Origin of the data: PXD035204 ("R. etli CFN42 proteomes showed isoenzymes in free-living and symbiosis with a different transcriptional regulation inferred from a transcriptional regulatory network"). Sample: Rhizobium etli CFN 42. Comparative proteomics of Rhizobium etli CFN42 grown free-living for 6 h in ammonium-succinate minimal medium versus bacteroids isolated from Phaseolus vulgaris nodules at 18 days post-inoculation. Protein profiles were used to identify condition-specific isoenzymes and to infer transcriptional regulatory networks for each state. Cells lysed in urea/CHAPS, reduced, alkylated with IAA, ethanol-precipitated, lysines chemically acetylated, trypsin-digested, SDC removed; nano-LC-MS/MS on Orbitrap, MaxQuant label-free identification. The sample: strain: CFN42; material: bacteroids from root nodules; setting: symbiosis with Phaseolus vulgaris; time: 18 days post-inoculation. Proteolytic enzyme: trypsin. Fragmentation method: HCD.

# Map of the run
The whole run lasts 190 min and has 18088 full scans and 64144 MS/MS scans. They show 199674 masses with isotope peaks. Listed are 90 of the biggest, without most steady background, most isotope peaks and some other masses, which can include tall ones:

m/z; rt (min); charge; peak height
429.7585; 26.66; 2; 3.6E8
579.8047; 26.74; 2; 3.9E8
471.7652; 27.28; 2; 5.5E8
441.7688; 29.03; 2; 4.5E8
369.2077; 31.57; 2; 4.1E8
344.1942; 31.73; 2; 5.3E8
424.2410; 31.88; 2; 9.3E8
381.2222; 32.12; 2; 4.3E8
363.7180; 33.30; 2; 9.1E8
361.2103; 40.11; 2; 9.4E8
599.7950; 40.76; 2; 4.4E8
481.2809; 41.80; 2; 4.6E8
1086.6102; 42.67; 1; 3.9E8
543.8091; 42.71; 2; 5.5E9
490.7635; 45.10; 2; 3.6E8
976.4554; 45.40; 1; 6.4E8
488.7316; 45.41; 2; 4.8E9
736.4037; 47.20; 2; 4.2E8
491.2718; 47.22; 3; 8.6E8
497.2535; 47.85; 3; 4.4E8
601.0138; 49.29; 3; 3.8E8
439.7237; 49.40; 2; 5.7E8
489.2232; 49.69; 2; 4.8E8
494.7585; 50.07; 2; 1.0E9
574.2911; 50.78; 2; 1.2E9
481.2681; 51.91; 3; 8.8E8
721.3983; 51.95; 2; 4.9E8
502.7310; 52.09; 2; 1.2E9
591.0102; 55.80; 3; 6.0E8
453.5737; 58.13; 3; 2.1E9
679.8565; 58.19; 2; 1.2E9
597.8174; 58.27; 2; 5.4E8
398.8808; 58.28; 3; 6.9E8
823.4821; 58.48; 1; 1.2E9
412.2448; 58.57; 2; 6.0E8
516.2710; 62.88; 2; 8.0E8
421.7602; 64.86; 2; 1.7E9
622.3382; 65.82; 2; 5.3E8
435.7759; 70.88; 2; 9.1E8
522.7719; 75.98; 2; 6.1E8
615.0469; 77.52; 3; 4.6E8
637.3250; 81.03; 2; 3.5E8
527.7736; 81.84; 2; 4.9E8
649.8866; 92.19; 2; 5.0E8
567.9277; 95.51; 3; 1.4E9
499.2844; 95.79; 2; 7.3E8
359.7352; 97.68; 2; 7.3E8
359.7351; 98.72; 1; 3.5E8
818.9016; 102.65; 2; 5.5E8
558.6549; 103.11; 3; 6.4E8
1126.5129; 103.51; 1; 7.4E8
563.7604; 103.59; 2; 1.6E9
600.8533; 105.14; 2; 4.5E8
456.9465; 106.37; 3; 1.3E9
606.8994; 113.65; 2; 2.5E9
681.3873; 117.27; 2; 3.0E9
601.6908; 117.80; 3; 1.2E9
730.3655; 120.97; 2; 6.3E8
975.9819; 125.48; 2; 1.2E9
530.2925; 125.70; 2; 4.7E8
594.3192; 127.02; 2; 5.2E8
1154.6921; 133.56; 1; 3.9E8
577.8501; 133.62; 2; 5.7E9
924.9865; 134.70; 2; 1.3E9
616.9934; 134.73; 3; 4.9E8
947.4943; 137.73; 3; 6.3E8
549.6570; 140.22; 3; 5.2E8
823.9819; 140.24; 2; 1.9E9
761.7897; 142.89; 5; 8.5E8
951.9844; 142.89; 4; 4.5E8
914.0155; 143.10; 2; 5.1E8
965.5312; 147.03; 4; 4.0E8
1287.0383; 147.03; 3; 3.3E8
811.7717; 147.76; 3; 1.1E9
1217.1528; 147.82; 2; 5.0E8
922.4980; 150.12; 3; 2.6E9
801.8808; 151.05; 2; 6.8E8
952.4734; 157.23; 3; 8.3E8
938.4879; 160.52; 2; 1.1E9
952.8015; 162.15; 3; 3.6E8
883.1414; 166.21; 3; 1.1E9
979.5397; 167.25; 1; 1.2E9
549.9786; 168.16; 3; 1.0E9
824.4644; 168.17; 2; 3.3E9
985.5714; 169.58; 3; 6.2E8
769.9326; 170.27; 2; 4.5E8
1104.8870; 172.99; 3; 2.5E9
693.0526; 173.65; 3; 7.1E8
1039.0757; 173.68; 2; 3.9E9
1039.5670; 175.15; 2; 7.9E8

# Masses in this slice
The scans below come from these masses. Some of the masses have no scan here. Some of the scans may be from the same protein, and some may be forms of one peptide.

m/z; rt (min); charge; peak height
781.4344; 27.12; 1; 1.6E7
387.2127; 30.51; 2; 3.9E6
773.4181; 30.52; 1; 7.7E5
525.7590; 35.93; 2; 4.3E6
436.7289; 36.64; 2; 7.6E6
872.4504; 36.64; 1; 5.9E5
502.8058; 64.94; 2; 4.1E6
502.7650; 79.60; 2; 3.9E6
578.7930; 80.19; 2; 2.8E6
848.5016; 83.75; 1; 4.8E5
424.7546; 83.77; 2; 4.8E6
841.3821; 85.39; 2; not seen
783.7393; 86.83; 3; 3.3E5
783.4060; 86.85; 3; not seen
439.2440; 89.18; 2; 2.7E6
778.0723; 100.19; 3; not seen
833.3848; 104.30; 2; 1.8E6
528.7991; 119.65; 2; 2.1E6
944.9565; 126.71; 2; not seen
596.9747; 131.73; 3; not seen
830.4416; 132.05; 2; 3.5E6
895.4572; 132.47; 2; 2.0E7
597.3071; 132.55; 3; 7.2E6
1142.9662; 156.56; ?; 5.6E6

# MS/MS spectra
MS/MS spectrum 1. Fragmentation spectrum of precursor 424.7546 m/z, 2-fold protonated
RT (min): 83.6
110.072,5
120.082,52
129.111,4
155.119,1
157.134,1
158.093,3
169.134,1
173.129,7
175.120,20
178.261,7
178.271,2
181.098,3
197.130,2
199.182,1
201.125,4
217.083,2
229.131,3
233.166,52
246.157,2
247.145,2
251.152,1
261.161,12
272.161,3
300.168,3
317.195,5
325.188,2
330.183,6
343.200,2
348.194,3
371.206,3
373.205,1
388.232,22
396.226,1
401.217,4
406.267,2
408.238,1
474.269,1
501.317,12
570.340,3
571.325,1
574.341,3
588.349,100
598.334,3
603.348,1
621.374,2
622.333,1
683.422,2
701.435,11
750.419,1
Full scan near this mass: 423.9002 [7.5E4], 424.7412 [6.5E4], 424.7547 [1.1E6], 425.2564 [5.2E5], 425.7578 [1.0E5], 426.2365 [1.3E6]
Assignments:
120.082	imm F
158.093	y1-NH3
173.129	internal LS-CO
175.120	y1
201.125	internal LS
229.131	y2-NH3
233.166	a2
246.157	y2
261.161	b2
272.161	internal SIA
300.168	y3-NH3
317.195	y3
330.183	b3-H2O
343.200	internal SIAA
348.194	b3
371.206	y4-NH3
388.232	y4
501.317	y5
570.340	y6-H2O
571.325	y6-NH3
588.349	y6
603.348	b6
683.422	y7-H2O
701.435	y7
Candidate sequences:
1) FLSIAAAR: 0.99
Source protein: UDP-N-acetylmuramoyl-L-alanyl-D-glutamate--2,6-diaminopimelate ligase (murE, Q2K6B6)

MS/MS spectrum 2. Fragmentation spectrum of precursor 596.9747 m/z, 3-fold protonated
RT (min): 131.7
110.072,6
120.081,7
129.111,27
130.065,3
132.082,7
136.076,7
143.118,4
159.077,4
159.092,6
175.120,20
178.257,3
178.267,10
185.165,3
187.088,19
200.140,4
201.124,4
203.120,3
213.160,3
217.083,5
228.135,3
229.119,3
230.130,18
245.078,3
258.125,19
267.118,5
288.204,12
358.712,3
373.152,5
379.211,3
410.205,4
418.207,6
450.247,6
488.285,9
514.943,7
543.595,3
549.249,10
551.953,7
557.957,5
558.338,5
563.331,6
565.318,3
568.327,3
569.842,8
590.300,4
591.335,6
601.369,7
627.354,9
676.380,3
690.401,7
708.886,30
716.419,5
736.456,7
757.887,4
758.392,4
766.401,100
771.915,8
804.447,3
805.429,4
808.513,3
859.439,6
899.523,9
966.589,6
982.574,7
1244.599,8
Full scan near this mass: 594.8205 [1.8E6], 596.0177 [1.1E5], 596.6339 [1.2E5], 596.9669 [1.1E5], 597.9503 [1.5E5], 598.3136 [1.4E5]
Assignments:
136.076	imm Y
159.092	imm W
175.120	y1
200.140	internal NI-CO
228.135	internal NI
230.130	a2
258.125	b2
288.204	y2
373.152	b3
488.285	y4
569.842	y10++
601.369	y5
627.354	y11++
708.886	y12++
757.887	y13-NH3++
758.392	y13-NH3++ isotope
766.401	y13++
859.439	y14++
982.574	y9
Candidate sequences:
1) AWDYDRPGNIIAEIR: 0.99
Source protein: Alpha-1,4-glucan:maltose-1-phosphate maltosyltransferase (glgE, Q2JZ19)

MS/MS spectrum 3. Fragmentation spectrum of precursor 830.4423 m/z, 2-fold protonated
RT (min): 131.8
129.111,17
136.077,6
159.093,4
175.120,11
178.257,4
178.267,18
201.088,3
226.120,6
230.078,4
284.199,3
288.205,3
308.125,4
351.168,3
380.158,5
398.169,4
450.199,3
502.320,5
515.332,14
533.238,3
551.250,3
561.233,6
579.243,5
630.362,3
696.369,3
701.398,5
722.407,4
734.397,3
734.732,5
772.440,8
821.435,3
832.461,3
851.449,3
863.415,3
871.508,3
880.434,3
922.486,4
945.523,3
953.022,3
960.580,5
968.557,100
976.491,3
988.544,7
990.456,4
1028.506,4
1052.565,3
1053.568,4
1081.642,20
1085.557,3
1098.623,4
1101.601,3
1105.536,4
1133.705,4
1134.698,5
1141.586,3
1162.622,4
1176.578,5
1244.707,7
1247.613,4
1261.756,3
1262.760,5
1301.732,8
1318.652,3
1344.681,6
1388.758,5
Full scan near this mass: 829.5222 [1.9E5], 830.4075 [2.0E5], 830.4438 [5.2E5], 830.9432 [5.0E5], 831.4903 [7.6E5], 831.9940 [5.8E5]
Assignments:
136.077	imm Y
175.120	y1
201.088	b2
284.199	internal AVL
288.205	y2
308.125	internal SGY
398.169	b5-H2O
515.332	y5
551.250	a6
561.233	b6-H2O
579.243	b6
630.362	y6
701.398	y7
772.440	y8
821.435	prec-H2O++
871.508	y9
968.557	y10
1081.642	y11
1244.707	y12
1301.732	y13
1388.758	y14
Candidate sequences:
1) EAASGYLPVAADGAVLR: 0.99
Source protein: Alpha-1,4-glucan:maltose-1-phosphate maltosyltransferase (glgE, Q2JZ19)

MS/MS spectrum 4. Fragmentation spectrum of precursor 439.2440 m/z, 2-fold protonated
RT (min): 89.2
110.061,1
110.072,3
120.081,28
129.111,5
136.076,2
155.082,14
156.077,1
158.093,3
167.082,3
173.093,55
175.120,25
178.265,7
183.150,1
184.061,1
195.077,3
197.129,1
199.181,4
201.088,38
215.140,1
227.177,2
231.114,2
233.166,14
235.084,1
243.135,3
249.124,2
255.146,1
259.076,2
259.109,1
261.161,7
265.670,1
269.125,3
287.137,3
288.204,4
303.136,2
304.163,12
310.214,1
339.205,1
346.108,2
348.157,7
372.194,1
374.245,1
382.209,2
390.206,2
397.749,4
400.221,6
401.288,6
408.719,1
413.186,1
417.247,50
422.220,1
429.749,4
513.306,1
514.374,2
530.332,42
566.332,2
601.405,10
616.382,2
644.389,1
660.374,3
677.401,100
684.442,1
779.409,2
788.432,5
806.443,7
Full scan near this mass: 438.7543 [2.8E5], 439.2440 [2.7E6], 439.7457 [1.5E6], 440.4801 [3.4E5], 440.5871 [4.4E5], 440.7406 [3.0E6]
Assignments:
120.081	imm F
158.093	y1-NH3
173.093	a2
175.120	y1
199.181	internal LL-CO
201.088	b2
215.140	internal LE-CO
227.177	internal LL
233.166	internal FL-CO
243.135	internal LE
261.161	internal FL
265.670	y4++
287.137	y2-NH3
304.163	y2
339.205	y5++
348.157	b3
372.194	internal EFL-H2O
374.245	internal FLL
390.206	internal EFL
400.221	y3-NH3
417.247	y3
513.306	y4-NH3
530.332	y4
660.374	y5-NH3
677.401	y5
788.432	y6-H2O
806.443	y6
Candidate sequences:
1) AEFLLER: 0.99
Source protein: Alpha-1,4-glucan:maltose-1-phosphate maltosyltransferase (glgE, Q2JZ19)

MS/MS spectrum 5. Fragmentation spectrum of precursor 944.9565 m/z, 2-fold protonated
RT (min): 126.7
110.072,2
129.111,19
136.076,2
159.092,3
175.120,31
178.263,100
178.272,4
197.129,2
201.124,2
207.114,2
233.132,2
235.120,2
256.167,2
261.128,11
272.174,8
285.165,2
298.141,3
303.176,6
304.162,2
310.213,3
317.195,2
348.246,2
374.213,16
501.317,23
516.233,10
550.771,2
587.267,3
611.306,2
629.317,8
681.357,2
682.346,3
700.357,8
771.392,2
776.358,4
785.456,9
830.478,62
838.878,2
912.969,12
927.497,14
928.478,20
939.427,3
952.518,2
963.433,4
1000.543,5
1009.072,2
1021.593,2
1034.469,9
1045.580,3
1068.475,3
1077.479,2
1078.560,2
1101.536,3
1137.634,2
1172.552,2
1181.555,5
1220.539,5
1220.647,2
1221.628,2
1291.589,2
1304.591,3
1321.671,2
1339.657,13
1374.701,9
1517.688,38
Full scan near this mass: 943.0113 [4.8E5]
Assignments: nothing assigned
Candidate sequences: none found

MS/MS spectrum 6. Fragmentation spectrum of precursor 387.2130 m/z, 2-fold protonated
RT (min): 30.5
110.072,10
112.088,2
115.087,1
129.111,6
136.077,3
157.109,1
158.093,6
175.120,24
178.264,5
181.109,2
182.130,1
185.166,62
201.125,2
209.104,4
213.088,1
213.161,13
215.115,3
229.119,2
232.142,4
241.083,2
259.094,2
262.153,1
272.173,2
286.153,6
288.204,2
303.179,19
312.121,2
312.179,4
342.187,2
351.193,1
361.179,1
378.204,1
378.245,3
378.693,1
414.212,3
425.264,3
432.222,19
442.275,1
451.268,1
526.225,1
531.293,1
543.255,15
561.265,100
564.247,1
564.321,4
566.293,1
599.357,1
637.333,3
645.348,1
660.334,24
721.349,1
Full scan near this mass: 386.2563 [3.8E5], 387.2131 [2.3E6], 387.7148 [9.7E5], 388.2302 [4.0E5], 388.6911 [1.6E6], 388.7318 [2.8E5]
Assignments:
112.088	imm R-NH3
157.109	y1-H2O
158.093	y1-NH3
175.120	y1
185.166	a2
201.125	internal VE-CO
213.161	b2
215.115	y2-NH3
229.119	internal VE
232.142	y2
241.083	internal EE-H2O
259.094	internal EE
286.153	y3-NH3
303.179	y3
378.204	prec-H2O++
414.212	y4-H2O
432.222	y4
543.255	y5-H2O
561.265	y5
660.334	y6
Candidate sequences:
1) LVEEAGR: 0.98
Source protein: Alpha-1,4-glucan:maltose-1-phosphate maltosyltransferase (glgE, Q2JZ19)

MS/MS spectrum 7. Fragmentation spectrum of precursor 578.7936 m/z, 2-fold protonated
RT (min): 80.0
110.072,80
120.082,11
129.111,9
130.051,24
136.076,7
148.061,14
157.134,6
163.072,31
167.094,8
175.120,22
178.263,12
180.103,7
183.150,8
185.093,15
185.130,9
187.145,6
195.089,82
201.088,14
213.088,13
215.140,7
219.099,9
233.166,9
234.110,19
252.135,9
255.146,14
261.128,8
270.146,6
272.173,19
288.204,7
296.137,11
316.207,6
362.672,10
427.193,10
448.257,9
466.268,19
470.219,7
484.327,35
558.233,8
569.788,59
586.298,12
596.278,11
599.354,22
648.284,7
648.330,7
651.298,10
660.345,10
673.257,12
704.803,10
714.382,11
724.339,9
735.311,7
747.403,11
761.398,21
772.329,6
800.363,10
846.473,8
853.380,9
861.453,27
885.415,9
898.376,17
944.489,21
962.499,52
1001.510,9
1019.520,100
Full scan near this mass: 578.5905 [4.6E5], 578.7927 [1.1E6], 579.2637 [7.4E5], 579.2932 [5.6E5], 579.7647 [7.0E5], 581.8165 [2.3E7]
Assignments:
110.072	imm H
120.082	imm F
167.094	a2
175.120	y1
195.089	b2
255.146	y2-NH3
272.173	y2
296.137	b3
484.327	y4
558.233	b5
569.788	prec-H2O++
599.354	y5
673.257	b6
714.382	y6
772.329	b7
861.453	y7
885.415	b8
944.489	y8-H2O
962.499	y8
1001.510	y9-H2O
1019.520	y9
Candidate sequences:
1) HGTFDDVIPR: 0.99
Source protein: Alpha-1,4-glucan:maltose-1-phosphate maltosyltransferase (glgE, Q2JZ19)

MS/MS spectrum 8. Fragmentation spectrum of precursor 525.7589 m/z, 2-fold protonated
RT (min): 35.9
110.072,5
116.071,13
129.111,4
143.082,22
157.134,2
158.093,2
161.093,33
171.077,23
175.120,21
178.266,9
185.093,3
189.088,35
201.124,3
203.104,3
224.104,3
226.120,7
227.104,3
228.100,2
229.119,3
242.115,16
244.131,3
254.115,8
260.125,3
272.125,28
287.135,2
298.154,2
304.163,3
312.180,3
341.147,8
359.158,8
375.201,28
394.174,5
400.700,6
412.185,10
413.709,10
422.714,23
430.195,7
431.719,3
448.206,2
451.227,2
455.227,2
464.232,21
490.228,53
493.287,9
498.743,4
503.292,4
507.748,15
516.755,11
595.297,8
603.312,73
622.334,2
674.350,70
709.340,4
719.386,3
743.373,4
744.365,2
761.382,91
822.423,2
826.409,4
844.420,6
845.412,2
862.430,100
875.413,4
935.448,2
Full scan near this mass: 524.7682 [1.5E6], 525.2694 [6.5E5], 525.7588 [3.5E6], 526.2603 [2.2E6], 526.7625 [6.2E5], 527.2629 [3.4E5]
Assignments:
158.093	y1-NH3
161.093	a2
171.077	b2-H2O
175.120	y1
185.093	internal TT-H2O
189.088	b2
201.124	internal ID-CO
203.104	internal TT
229.119	internal ID
242.115	internal TSA-H2O
260.125	internal TSA
272.125	b3-H2O
287.135	y2-NH3
304.163	y2
359.158	b4-H2O
375.201	y3
422.714	y8-H2O++
430.195	b5-H2O
431.719	y8++
448.206	b5
490.228	y4
516.755	prec-H2O++
603.312	y5
674.350	y6
743.373	y7-H2O
761.382	y7
844.420	y8-H2O
845.412	y8-NH3
862.430	y8
Candidate sequences:
1) STTSAIDAER: 0.99
Source protein: Alpha-1,4-glucan:maltose-1-phosphate maltosyltransferase (glgE, Q2JZ19)

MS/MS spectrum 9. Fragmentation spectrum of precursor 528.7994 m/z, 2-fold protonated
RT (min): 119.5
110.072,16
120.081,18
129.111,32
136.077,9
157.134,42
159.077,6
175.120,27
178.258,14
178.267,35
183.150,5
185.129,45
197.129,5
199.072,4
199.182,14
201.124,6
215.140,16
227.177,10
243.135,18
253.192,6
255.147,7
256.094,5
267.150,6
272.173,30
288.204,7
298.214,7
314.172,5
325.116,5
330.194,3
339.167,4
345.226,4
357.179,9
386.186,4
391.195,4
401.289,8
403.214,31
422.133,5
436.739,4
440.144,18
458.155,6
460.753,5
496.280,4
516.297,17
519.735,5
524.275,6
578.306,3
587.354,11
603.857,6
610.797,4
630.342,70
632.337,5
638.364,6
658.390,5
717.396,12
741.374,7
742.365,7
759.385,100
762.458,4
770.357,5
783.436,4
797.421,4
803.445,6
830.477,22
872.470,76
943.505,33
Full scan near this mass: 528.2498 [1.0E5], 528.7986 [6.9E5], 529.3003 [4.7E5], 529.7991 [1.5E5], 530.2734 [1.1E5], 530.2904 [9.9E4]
Assignments:
157.134	a2
175.120	y1
185.129	b2
215.140	internal IE-CO
243.135	internal IE
255.147	y2-NH3
272.173	y2
298.214	b3
314.172	internal AIE
339.167	internal IEN-H2O
357.179	internal IEN
386.186	y3-NH3
403.214	y3
436.739	y7++
516.297	y4
524.275	b5-NH3
630.342	y5
741.374	y6-H2O
742.365	y6-NH3
759.385	y6
872.470	y7
943.505	y8
Candidate sequences:
1) LAIENIMPR: 0.99
Source protein: Alpha-1,4-glucan:maltose-1-phosphate maltosyltransferase (glgE, Q2JZ19)

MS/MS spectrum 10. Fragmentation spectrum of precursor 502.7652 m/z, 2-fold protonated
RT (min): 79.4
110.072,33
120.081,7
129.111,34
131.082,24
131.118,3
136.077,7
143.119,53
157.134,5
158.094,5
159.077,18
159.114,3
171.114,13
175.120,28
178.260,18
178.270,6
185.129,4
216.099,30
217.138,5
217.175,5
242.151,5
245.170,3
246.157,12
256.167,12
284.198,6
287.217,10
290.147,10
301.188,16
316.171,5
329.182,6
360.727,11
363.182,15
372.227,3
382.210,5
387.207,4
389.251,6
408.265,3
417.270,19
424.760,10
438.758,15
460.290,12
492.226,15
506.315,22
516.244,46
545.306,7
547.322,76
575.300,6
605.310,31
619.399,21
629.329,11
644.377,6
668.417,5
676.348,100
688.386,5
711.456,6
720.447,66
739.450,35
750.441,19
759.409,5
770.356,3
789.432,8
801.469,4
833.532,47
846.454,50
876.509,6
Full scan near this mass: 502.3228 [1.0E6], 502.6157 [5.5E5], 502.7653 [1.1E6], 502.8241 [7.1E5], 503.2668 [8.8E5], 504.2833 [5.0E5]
Assignments:
131.082	a2
158.094	y1-NH3
159.077	b2
175.120	y1
460.290	y4
688.386	y6
846.454	y8
Candidate sequences:
1) SASAPMTALR: 0.90
Source protein: Alpha-1,4-glucan:maltose-1-phosphate maltosyltransferase (glgE, Q2JZ19)

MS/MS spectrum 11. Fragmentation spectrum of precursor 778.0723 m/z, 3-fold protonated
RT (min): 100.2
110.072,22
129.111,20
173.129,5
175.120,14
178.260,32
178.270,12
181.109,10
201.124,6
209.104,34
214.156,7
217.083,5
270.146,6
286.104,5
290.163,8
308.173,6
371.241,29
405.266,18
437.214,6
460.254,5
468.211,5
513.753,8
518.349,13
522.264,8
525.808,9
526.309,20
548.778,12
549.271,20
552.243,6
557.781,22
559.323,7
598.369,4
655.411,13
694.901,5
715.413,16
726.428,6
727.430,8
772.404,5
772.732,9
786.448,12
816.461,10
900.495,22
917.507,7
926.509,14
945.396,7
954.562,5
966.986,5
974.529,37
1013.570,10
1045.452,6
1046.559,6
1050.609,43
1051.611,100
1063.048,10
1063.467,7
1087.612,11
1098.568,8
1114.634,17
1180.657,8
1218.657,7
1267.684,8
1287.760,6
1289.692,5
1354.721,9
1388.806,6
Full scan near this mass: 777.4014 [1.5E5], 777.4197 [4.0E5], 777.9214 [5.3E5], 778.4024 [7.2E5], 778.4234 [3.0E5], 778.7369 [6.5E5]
Assignments:
110.072	imm H
175.120	y1
214.156	a2
460.254	y4
513.753	b10-NH3++
522.264	b10++
548.778	b11-H2O++
549.271	b11-NH3++
557.781	b11++
559.323	y5
715.413	y7
772.404	prec-NH3+++
772.732	prec-NH3+++ isotope
816.461	y8
917.507	y9
974.529	y10
1087.612	y11
1218.657	y12
1289.692	y13
Candidate sequences:
1) QIWAHAGHAAAMIGTTGVVSPTR: 0.90
Source protein: UDP-N-acetylmuramoyl-L-alanyl-D-glutamate--2,6-diaminopimelate ligase (murE, Q2K6B6)

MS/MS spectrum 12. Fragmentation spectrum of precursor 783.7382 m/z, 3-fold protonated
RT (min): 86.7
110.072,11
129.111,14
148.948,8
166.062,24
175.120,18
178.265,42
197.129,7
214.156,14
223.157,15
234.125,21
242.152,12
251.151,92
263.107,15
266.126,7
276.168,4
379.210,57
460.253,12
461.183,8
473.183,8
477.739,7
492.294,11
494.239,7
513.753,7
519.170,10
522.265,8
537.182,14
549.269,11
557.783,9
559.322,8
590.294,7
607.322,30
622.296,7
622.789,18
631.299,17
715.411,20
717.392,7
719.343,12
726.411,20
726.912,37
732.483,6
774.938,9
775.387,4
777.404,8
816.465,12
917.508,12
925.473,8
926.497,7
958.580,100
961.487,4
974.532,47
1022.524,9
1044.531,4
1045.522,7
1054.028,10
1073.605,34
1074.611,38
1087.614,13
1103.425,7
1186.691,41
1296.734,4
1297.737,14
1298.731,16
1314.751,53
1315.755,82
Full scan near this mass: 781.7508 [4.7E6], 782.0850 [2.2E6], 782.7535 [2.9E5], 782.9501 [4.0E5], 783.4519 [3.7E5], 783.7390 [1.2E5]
Assignments:
110.072	imm H
175.120	y1
214.156	a2
242.152	b2
266.126	internal HAG
276.168	y2
460.253	y4
477.739	b9-H2O++
513.753	b10-NH3++
522.265	b10++
549.269	b11-NH3++
557.783	b11++
559.322	y5
622.296	b12-H2O++
622.789	b12-NH3++
631.299	b12++
715.411	y7
777.404	prec-H2O+++
816.465	y8
917.508	y9
925.473	y19++
974.532	y10
1045.522	y21-NH3++
1054.028	y21++
1087.614	y11
Candidate sequences:
1) QIWAHAGHAAAM[Oxidation]IGTTGVVSPTR at M+1: 0.99
Source protein: UDP-N-acetylmuramoyl-L-alanyl-D-glutamate--2,6-diaminopimelate ligase (murE, Q2K6B6)

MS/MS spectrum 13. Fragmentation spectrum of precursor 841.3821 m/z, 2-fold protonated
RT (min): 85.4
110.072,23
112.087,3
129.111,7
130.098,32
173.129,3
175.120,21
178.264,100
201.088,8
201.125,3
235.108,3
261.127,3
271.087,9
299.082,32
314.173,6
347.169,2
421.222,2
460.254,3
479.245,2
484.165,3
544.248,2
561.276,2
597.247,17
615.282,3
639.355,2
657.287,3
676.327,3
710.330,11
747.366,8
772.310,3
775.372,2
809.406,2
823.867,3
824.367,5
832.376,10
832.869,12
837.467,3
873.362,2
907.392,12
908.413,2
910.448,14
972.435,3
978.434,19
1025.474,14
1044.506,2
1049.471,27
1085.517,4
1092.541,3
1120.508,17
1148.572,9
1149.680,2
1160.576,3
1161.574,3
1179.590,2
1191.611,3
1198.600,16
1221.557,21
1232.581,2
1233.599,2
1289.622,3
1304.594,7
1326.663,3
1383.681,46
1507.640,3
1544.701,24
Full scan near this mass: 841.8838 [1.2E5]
Assignments:
112.087	imm R-NH3
175.120	y1
201.088	b2
314.173	b3
347.169	y3
460.254	y4
544.248	b5-H2O
615.282	b6-H2O
676.327	y6
747.366	y7
775.372	b8
832.376	prec-H2O++
832.869	prec-NH3++
907.392	y8
978.434	y9
1049.471	y10
1120.508	y11
1221.557	y12
1304.594	y13-CH4SO
1507.640	b15
Candidate sequences:
1) AEIM[Oxidation]TAAAC[Carbamidomethyl]ASEIGDR: 0.99
Source protein: UDP-N-acetylmuramoyl-L-alanyl-D-glutamate--2,6-diaminopimelate ligase (murE, Q2K6B6)

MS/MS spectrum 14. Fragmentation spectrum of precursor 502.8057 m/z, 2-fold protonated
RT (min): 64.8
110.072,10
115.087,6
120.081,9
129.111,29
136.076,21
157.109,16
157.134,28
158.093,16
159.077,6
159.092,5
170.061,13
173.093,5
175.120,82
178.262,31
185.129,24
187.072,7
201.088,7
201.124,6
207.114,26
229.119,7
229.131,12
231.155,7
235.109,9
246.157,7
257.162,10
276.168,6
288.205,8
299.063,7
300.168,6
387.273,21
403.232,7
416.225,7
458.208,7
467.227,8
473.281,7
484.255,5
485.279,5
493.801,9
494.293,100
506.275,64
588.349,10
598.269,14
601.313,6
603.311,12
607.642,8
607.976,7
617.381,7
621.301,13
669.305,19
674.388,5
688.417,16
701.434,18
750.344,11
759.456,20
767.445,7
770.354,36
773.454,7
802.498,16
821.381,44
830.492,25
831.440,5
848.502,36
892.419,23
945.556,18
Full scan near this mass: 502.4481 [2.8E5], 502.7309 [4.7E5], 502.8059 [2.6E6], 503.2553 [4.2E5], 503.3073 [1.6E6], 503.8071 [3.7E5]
Relative to scan 1, this peptide measures about 156.10 Da heavier. Recurring here: scan 1's y1, y2, y6 and y7. Moved by the same mass: that scan's b6 to 759.456 (b7 here).
Assignments:
120.081	imm F
157.109	y1-H2O
158.093	y1-NH3
175.120	y1
229.131	y2-NH3
246.157	y2
300.168	y3-NH3
493.801	prec-H2O++
494.293	prec-NH3++
588.349	y6
617.381	b5
688.417	b6
701.434	y7
759.456	b7
802.498	a8
830.492	b8
848.502	y8
Candidate sequences:
1) RFLSIAAAR: 0.99
Source protein: UDP-N-acetylmuramoyl-L-alanyl-D-glutamate--2,6-diaminopimelate ligase (murE, Q2K6B6)
Likely also present: AYTAMYER, charge 2, m/z 502.73; its peaks: b2 235.109, y3 467.227, y4 598.269, y5 669.305, y6 770.354

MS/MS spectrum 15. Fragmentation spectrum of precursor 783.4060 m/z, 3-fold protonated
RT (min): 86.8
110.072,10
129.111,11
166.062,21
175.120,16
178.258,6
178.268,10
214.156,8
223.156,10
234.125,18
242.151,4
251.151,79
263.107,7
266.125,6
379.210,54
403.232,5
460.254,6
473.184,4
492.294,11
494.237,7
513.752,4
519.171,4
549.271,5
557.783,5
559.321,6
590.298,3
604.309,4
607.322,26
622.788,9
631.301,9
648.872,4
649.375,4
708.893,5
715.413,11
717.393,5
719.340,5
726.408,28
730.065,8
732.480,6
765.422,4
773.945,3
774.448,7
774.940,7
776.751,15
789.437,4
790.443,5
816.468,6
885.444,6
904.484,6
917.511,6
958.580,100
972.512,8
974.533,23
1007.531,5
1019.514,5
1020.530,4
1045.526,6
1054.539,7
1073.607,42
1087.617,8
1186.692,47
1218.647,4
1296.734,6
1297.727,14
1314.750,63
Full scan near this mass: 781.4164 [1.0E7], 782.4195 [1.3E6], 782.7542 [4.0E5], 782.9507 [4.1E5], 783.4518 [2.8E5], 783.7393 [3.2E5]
Compared with scan 11, this peptide measures about 16.00 Da heavier. Shared peaks include scan 11's y1, y4, y5, y7, y8, y9, y10 and y11.
Assignments:
110.072	imm H
175.120	y1
214.156	a2
242.151	b2
460.254	y4
513.752	b10-NH3++
549.271	b11-NH3++
557.783	b11++
559.321	y5
622.788	b12-NH3++
631.301	b12++
715.413	y7
816.468	y8
917.511	y9
974.533	y10
1045.526	y21-NH3++
1087.617	y11
Candidate sequences:
1) QIWAHAGHAAAM[Oxidation]IGTTGVVSPTR: 0.90
Source protein: UDP-N-acetylmuramoyl-L-alanyl-D-glutamate--2,6-diaminopimelate ligase (murE, Q2K6B6)

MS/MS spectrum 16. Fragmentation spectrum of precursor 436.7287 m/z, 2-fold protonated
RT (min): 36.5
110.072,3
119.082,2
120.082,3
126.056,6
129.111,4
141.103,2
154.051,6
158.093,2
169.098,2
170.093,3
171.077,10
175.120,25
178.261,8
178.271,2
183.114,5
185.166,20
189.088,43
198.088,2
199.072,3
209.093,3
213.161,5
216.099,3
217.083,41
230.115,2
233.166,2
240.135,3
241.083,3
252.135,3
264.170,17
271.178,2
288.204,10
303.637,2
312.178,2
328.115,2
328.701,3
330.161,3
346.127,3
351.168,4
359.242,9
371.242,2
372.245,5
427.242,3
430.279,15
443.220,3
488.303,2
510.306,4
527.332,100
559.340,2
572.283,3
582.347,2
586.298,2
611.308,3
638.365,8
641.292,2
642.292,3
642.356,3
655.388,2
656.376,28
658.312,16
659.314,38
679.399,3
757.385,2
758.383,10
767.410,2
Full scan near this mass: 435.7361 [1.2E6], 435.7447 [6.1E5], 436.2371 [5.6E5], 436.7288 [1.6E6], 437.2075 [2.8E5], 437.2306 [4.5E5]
Assignments:
141.103	internal PA-CO
158.093	y1-NH3
169.098	internal PA
175.120	y1
189.088	a2
199.072	b2-H2O
217.083	b2
240.135	internal PAA
264.170	y5++
271.178	y2-NH3
288.204	y2
328.115	b3-H2O
346.127	b3
359.242	y3
430.279	y4
510.306	y5-NH3
527.332	y5
638.365	y6-H2O
656.376	y6
767.410	y7-H2O
Candidate sequences:
1) SEEPAAIR: 0.99
Source protein: UDP-N-acetylmuramoyl-L-alanyl-D-glutamate--2,6-diaminopimelate ligase (murE, Q2K6B6)

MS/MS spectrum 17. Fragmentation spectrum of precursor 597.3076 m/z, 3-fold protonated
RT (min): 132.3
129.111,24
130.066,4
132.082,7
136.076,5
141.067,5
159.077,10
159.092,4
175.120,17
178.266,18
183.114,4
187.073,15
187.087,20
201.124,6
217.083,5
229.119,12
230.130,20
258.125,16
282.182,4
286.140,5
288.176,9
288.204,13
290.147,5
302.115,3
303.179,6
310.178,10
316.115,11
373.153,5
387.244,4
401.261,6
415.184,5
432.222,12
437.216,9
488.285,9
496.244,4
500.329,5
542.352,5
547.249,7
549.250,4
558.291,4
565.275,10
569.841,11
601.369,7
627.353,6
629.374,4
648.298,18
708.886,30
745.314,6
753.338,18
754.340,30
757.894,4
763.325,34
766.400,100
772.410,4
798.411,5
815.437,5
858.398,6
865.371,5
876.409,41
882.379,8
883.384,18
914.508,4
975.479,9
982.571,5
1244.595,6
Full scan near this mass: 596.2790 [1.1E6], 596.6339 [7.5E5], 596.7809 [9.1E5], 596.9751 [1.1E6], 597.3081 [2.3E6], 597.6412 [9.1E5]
Assignments:
136.076	imm Y
159.092	imm W
175.120	y1
230.130	a2
258.125	b2
288.204	y2
373.153	b3
488.285	y4
569.841	y10++
601.369	y5
627.353	y11++
708.886	y12++
757.894	y13-NH3++
766.400	y13++
982.571	y9
Candidate sequences:
1) AWDYDRPGNIIAEIR at M+1: 0.99
Source protein: Alpha-1,4-glucan:maltose-1-phosphate maltosyltransferase (glgE, Q2JZ19)

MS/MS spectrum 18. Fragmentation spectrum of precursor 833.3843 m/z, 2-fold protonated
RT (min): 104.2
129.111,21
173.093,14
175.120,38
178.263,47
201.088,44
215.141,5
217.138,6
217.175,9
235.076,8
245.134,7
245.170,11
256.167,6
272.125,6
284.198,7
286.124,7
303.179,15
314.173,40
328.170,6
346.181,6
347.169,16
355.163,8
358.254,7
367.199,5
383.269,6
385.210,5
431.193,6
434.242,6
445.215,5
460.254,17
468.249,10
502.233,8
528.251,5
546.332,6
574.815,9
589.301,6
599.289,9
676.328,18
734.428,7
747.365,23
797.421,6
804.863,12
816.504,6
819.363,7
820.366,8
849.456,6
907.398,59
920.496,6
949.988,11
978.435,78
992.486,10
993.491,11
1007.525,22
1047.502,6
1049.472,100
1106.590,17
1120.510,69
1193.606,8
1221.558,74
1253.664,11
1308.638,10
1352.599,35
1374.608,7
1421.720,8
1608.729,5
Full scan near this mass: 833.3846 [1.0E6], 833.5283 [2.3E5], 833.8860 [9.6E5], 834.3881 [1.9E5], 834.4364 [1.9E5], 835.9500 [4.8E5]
Compared with scan 13, the neutral mass is about 16.00 Da lighter. The peaks in common include that scan's y4, y6, y7, y8, y9, y10, y11 and y12.
Assignments:
173.093	a2
175.120	y1
201.088	b2
217.138	internal IM-CO
245.134	internal IM
314.173	b3
328.170	internal IMT-H2O
346.181	internal IMT
347.169	y3
445.215	b4
460.254	y4
528.251	b5-H2O
589.301	y5
599.289	b6-H2O
676.328	y6
747.365	y7
907.398	y8
978.435	y9
1049.472	y10
1120.510	y11
1221.558	y12
1352.599	y13
Candidate sequences:
1) AEIMTAAAC[Carbamidomethyl]ASEIGDR: 0.99
Source protein: UDP-N-acetylmuramoyl-L-alanyl-D-glutamate--2,6-diaminopimelate ligase (murE, Q2K6B6)

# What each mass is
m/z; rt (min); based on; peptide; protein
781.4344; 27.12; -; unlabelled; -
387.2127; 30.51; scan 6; LVEEAGR; glgE
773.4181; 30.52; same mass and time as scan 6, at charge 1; LVEEAGR; glgE
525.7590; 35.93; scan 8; STTSAIDAER; glgE
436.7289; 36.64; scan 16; SEEPAAIR; murE
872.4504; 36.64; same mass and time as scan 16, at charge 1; SEEPAAIR; murE
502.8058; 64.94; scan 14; RFLSIAAAR; murE
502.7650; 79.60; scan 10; SASAPMTALR; glgE
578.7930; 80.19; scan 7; HGTFDDVIPR; glgE
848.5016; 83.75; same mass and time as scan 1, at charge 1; FLSIAAAR; murE
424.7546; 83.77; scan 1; FLSIAAAR; murE
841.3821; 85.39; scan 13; AEIM[Oxidation]TAAAC[Carbamidomethyl]ASEIGDR; murE
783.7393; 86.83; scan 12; QIWAHAGHAAAM[Oxidation]IGTTGVVSPTR at M+1; murE
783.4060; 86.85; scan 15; QIWAHAGHAAAM[Oxidation]IGTTGVVSPTR; murE
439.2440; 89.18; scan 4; AEFLLER; glgE
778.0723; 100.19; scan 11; QIWAHAGHAAAMIGTTGVVSPTR; murE
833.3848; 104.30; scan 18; AEIMTAAAC[Carbamidomethyl]ASEIGDR; murE
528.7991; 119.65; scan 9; LAIENIMPR; glgE
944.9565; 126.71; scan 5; unlabelled; -
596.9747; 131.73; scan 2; AWDYDRPGNIIAEIR; glgE
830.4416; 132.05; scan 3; EAASGYLPVAADGAVLR; glgE
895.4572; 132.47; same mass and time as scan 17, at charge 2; AWDYDRPGNIIAEIR at M+1; glgE
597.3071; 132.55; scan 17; AWDYDRPGNIIAEIR at M+1; glgE
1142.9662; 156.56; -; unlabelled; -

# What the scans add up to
- Scans 1, 11, 12, 13, 14, 15, 16 and 18: 5 peptides of UDP-N-acetylmuramoyl-L-alanyl-D-glutamate--2,6-diaminopimelate ligase (murE, Q2K6B6). These scans cover residues 108-116, 143-165 and 431-454 of its 506 residues.
- Scans 2, 3, 4, 6, 7, 8, 9, 10 and 17: 8 peptides of Alpha-1,4-glucan:maltose-1-phosphate maltosyltransferase (glgE, Q2JZ19). These scans cover residues 373-399, 433-441, 501-507, 605-614, 637-646, 714-720 and 949-963 of its 1075 residues.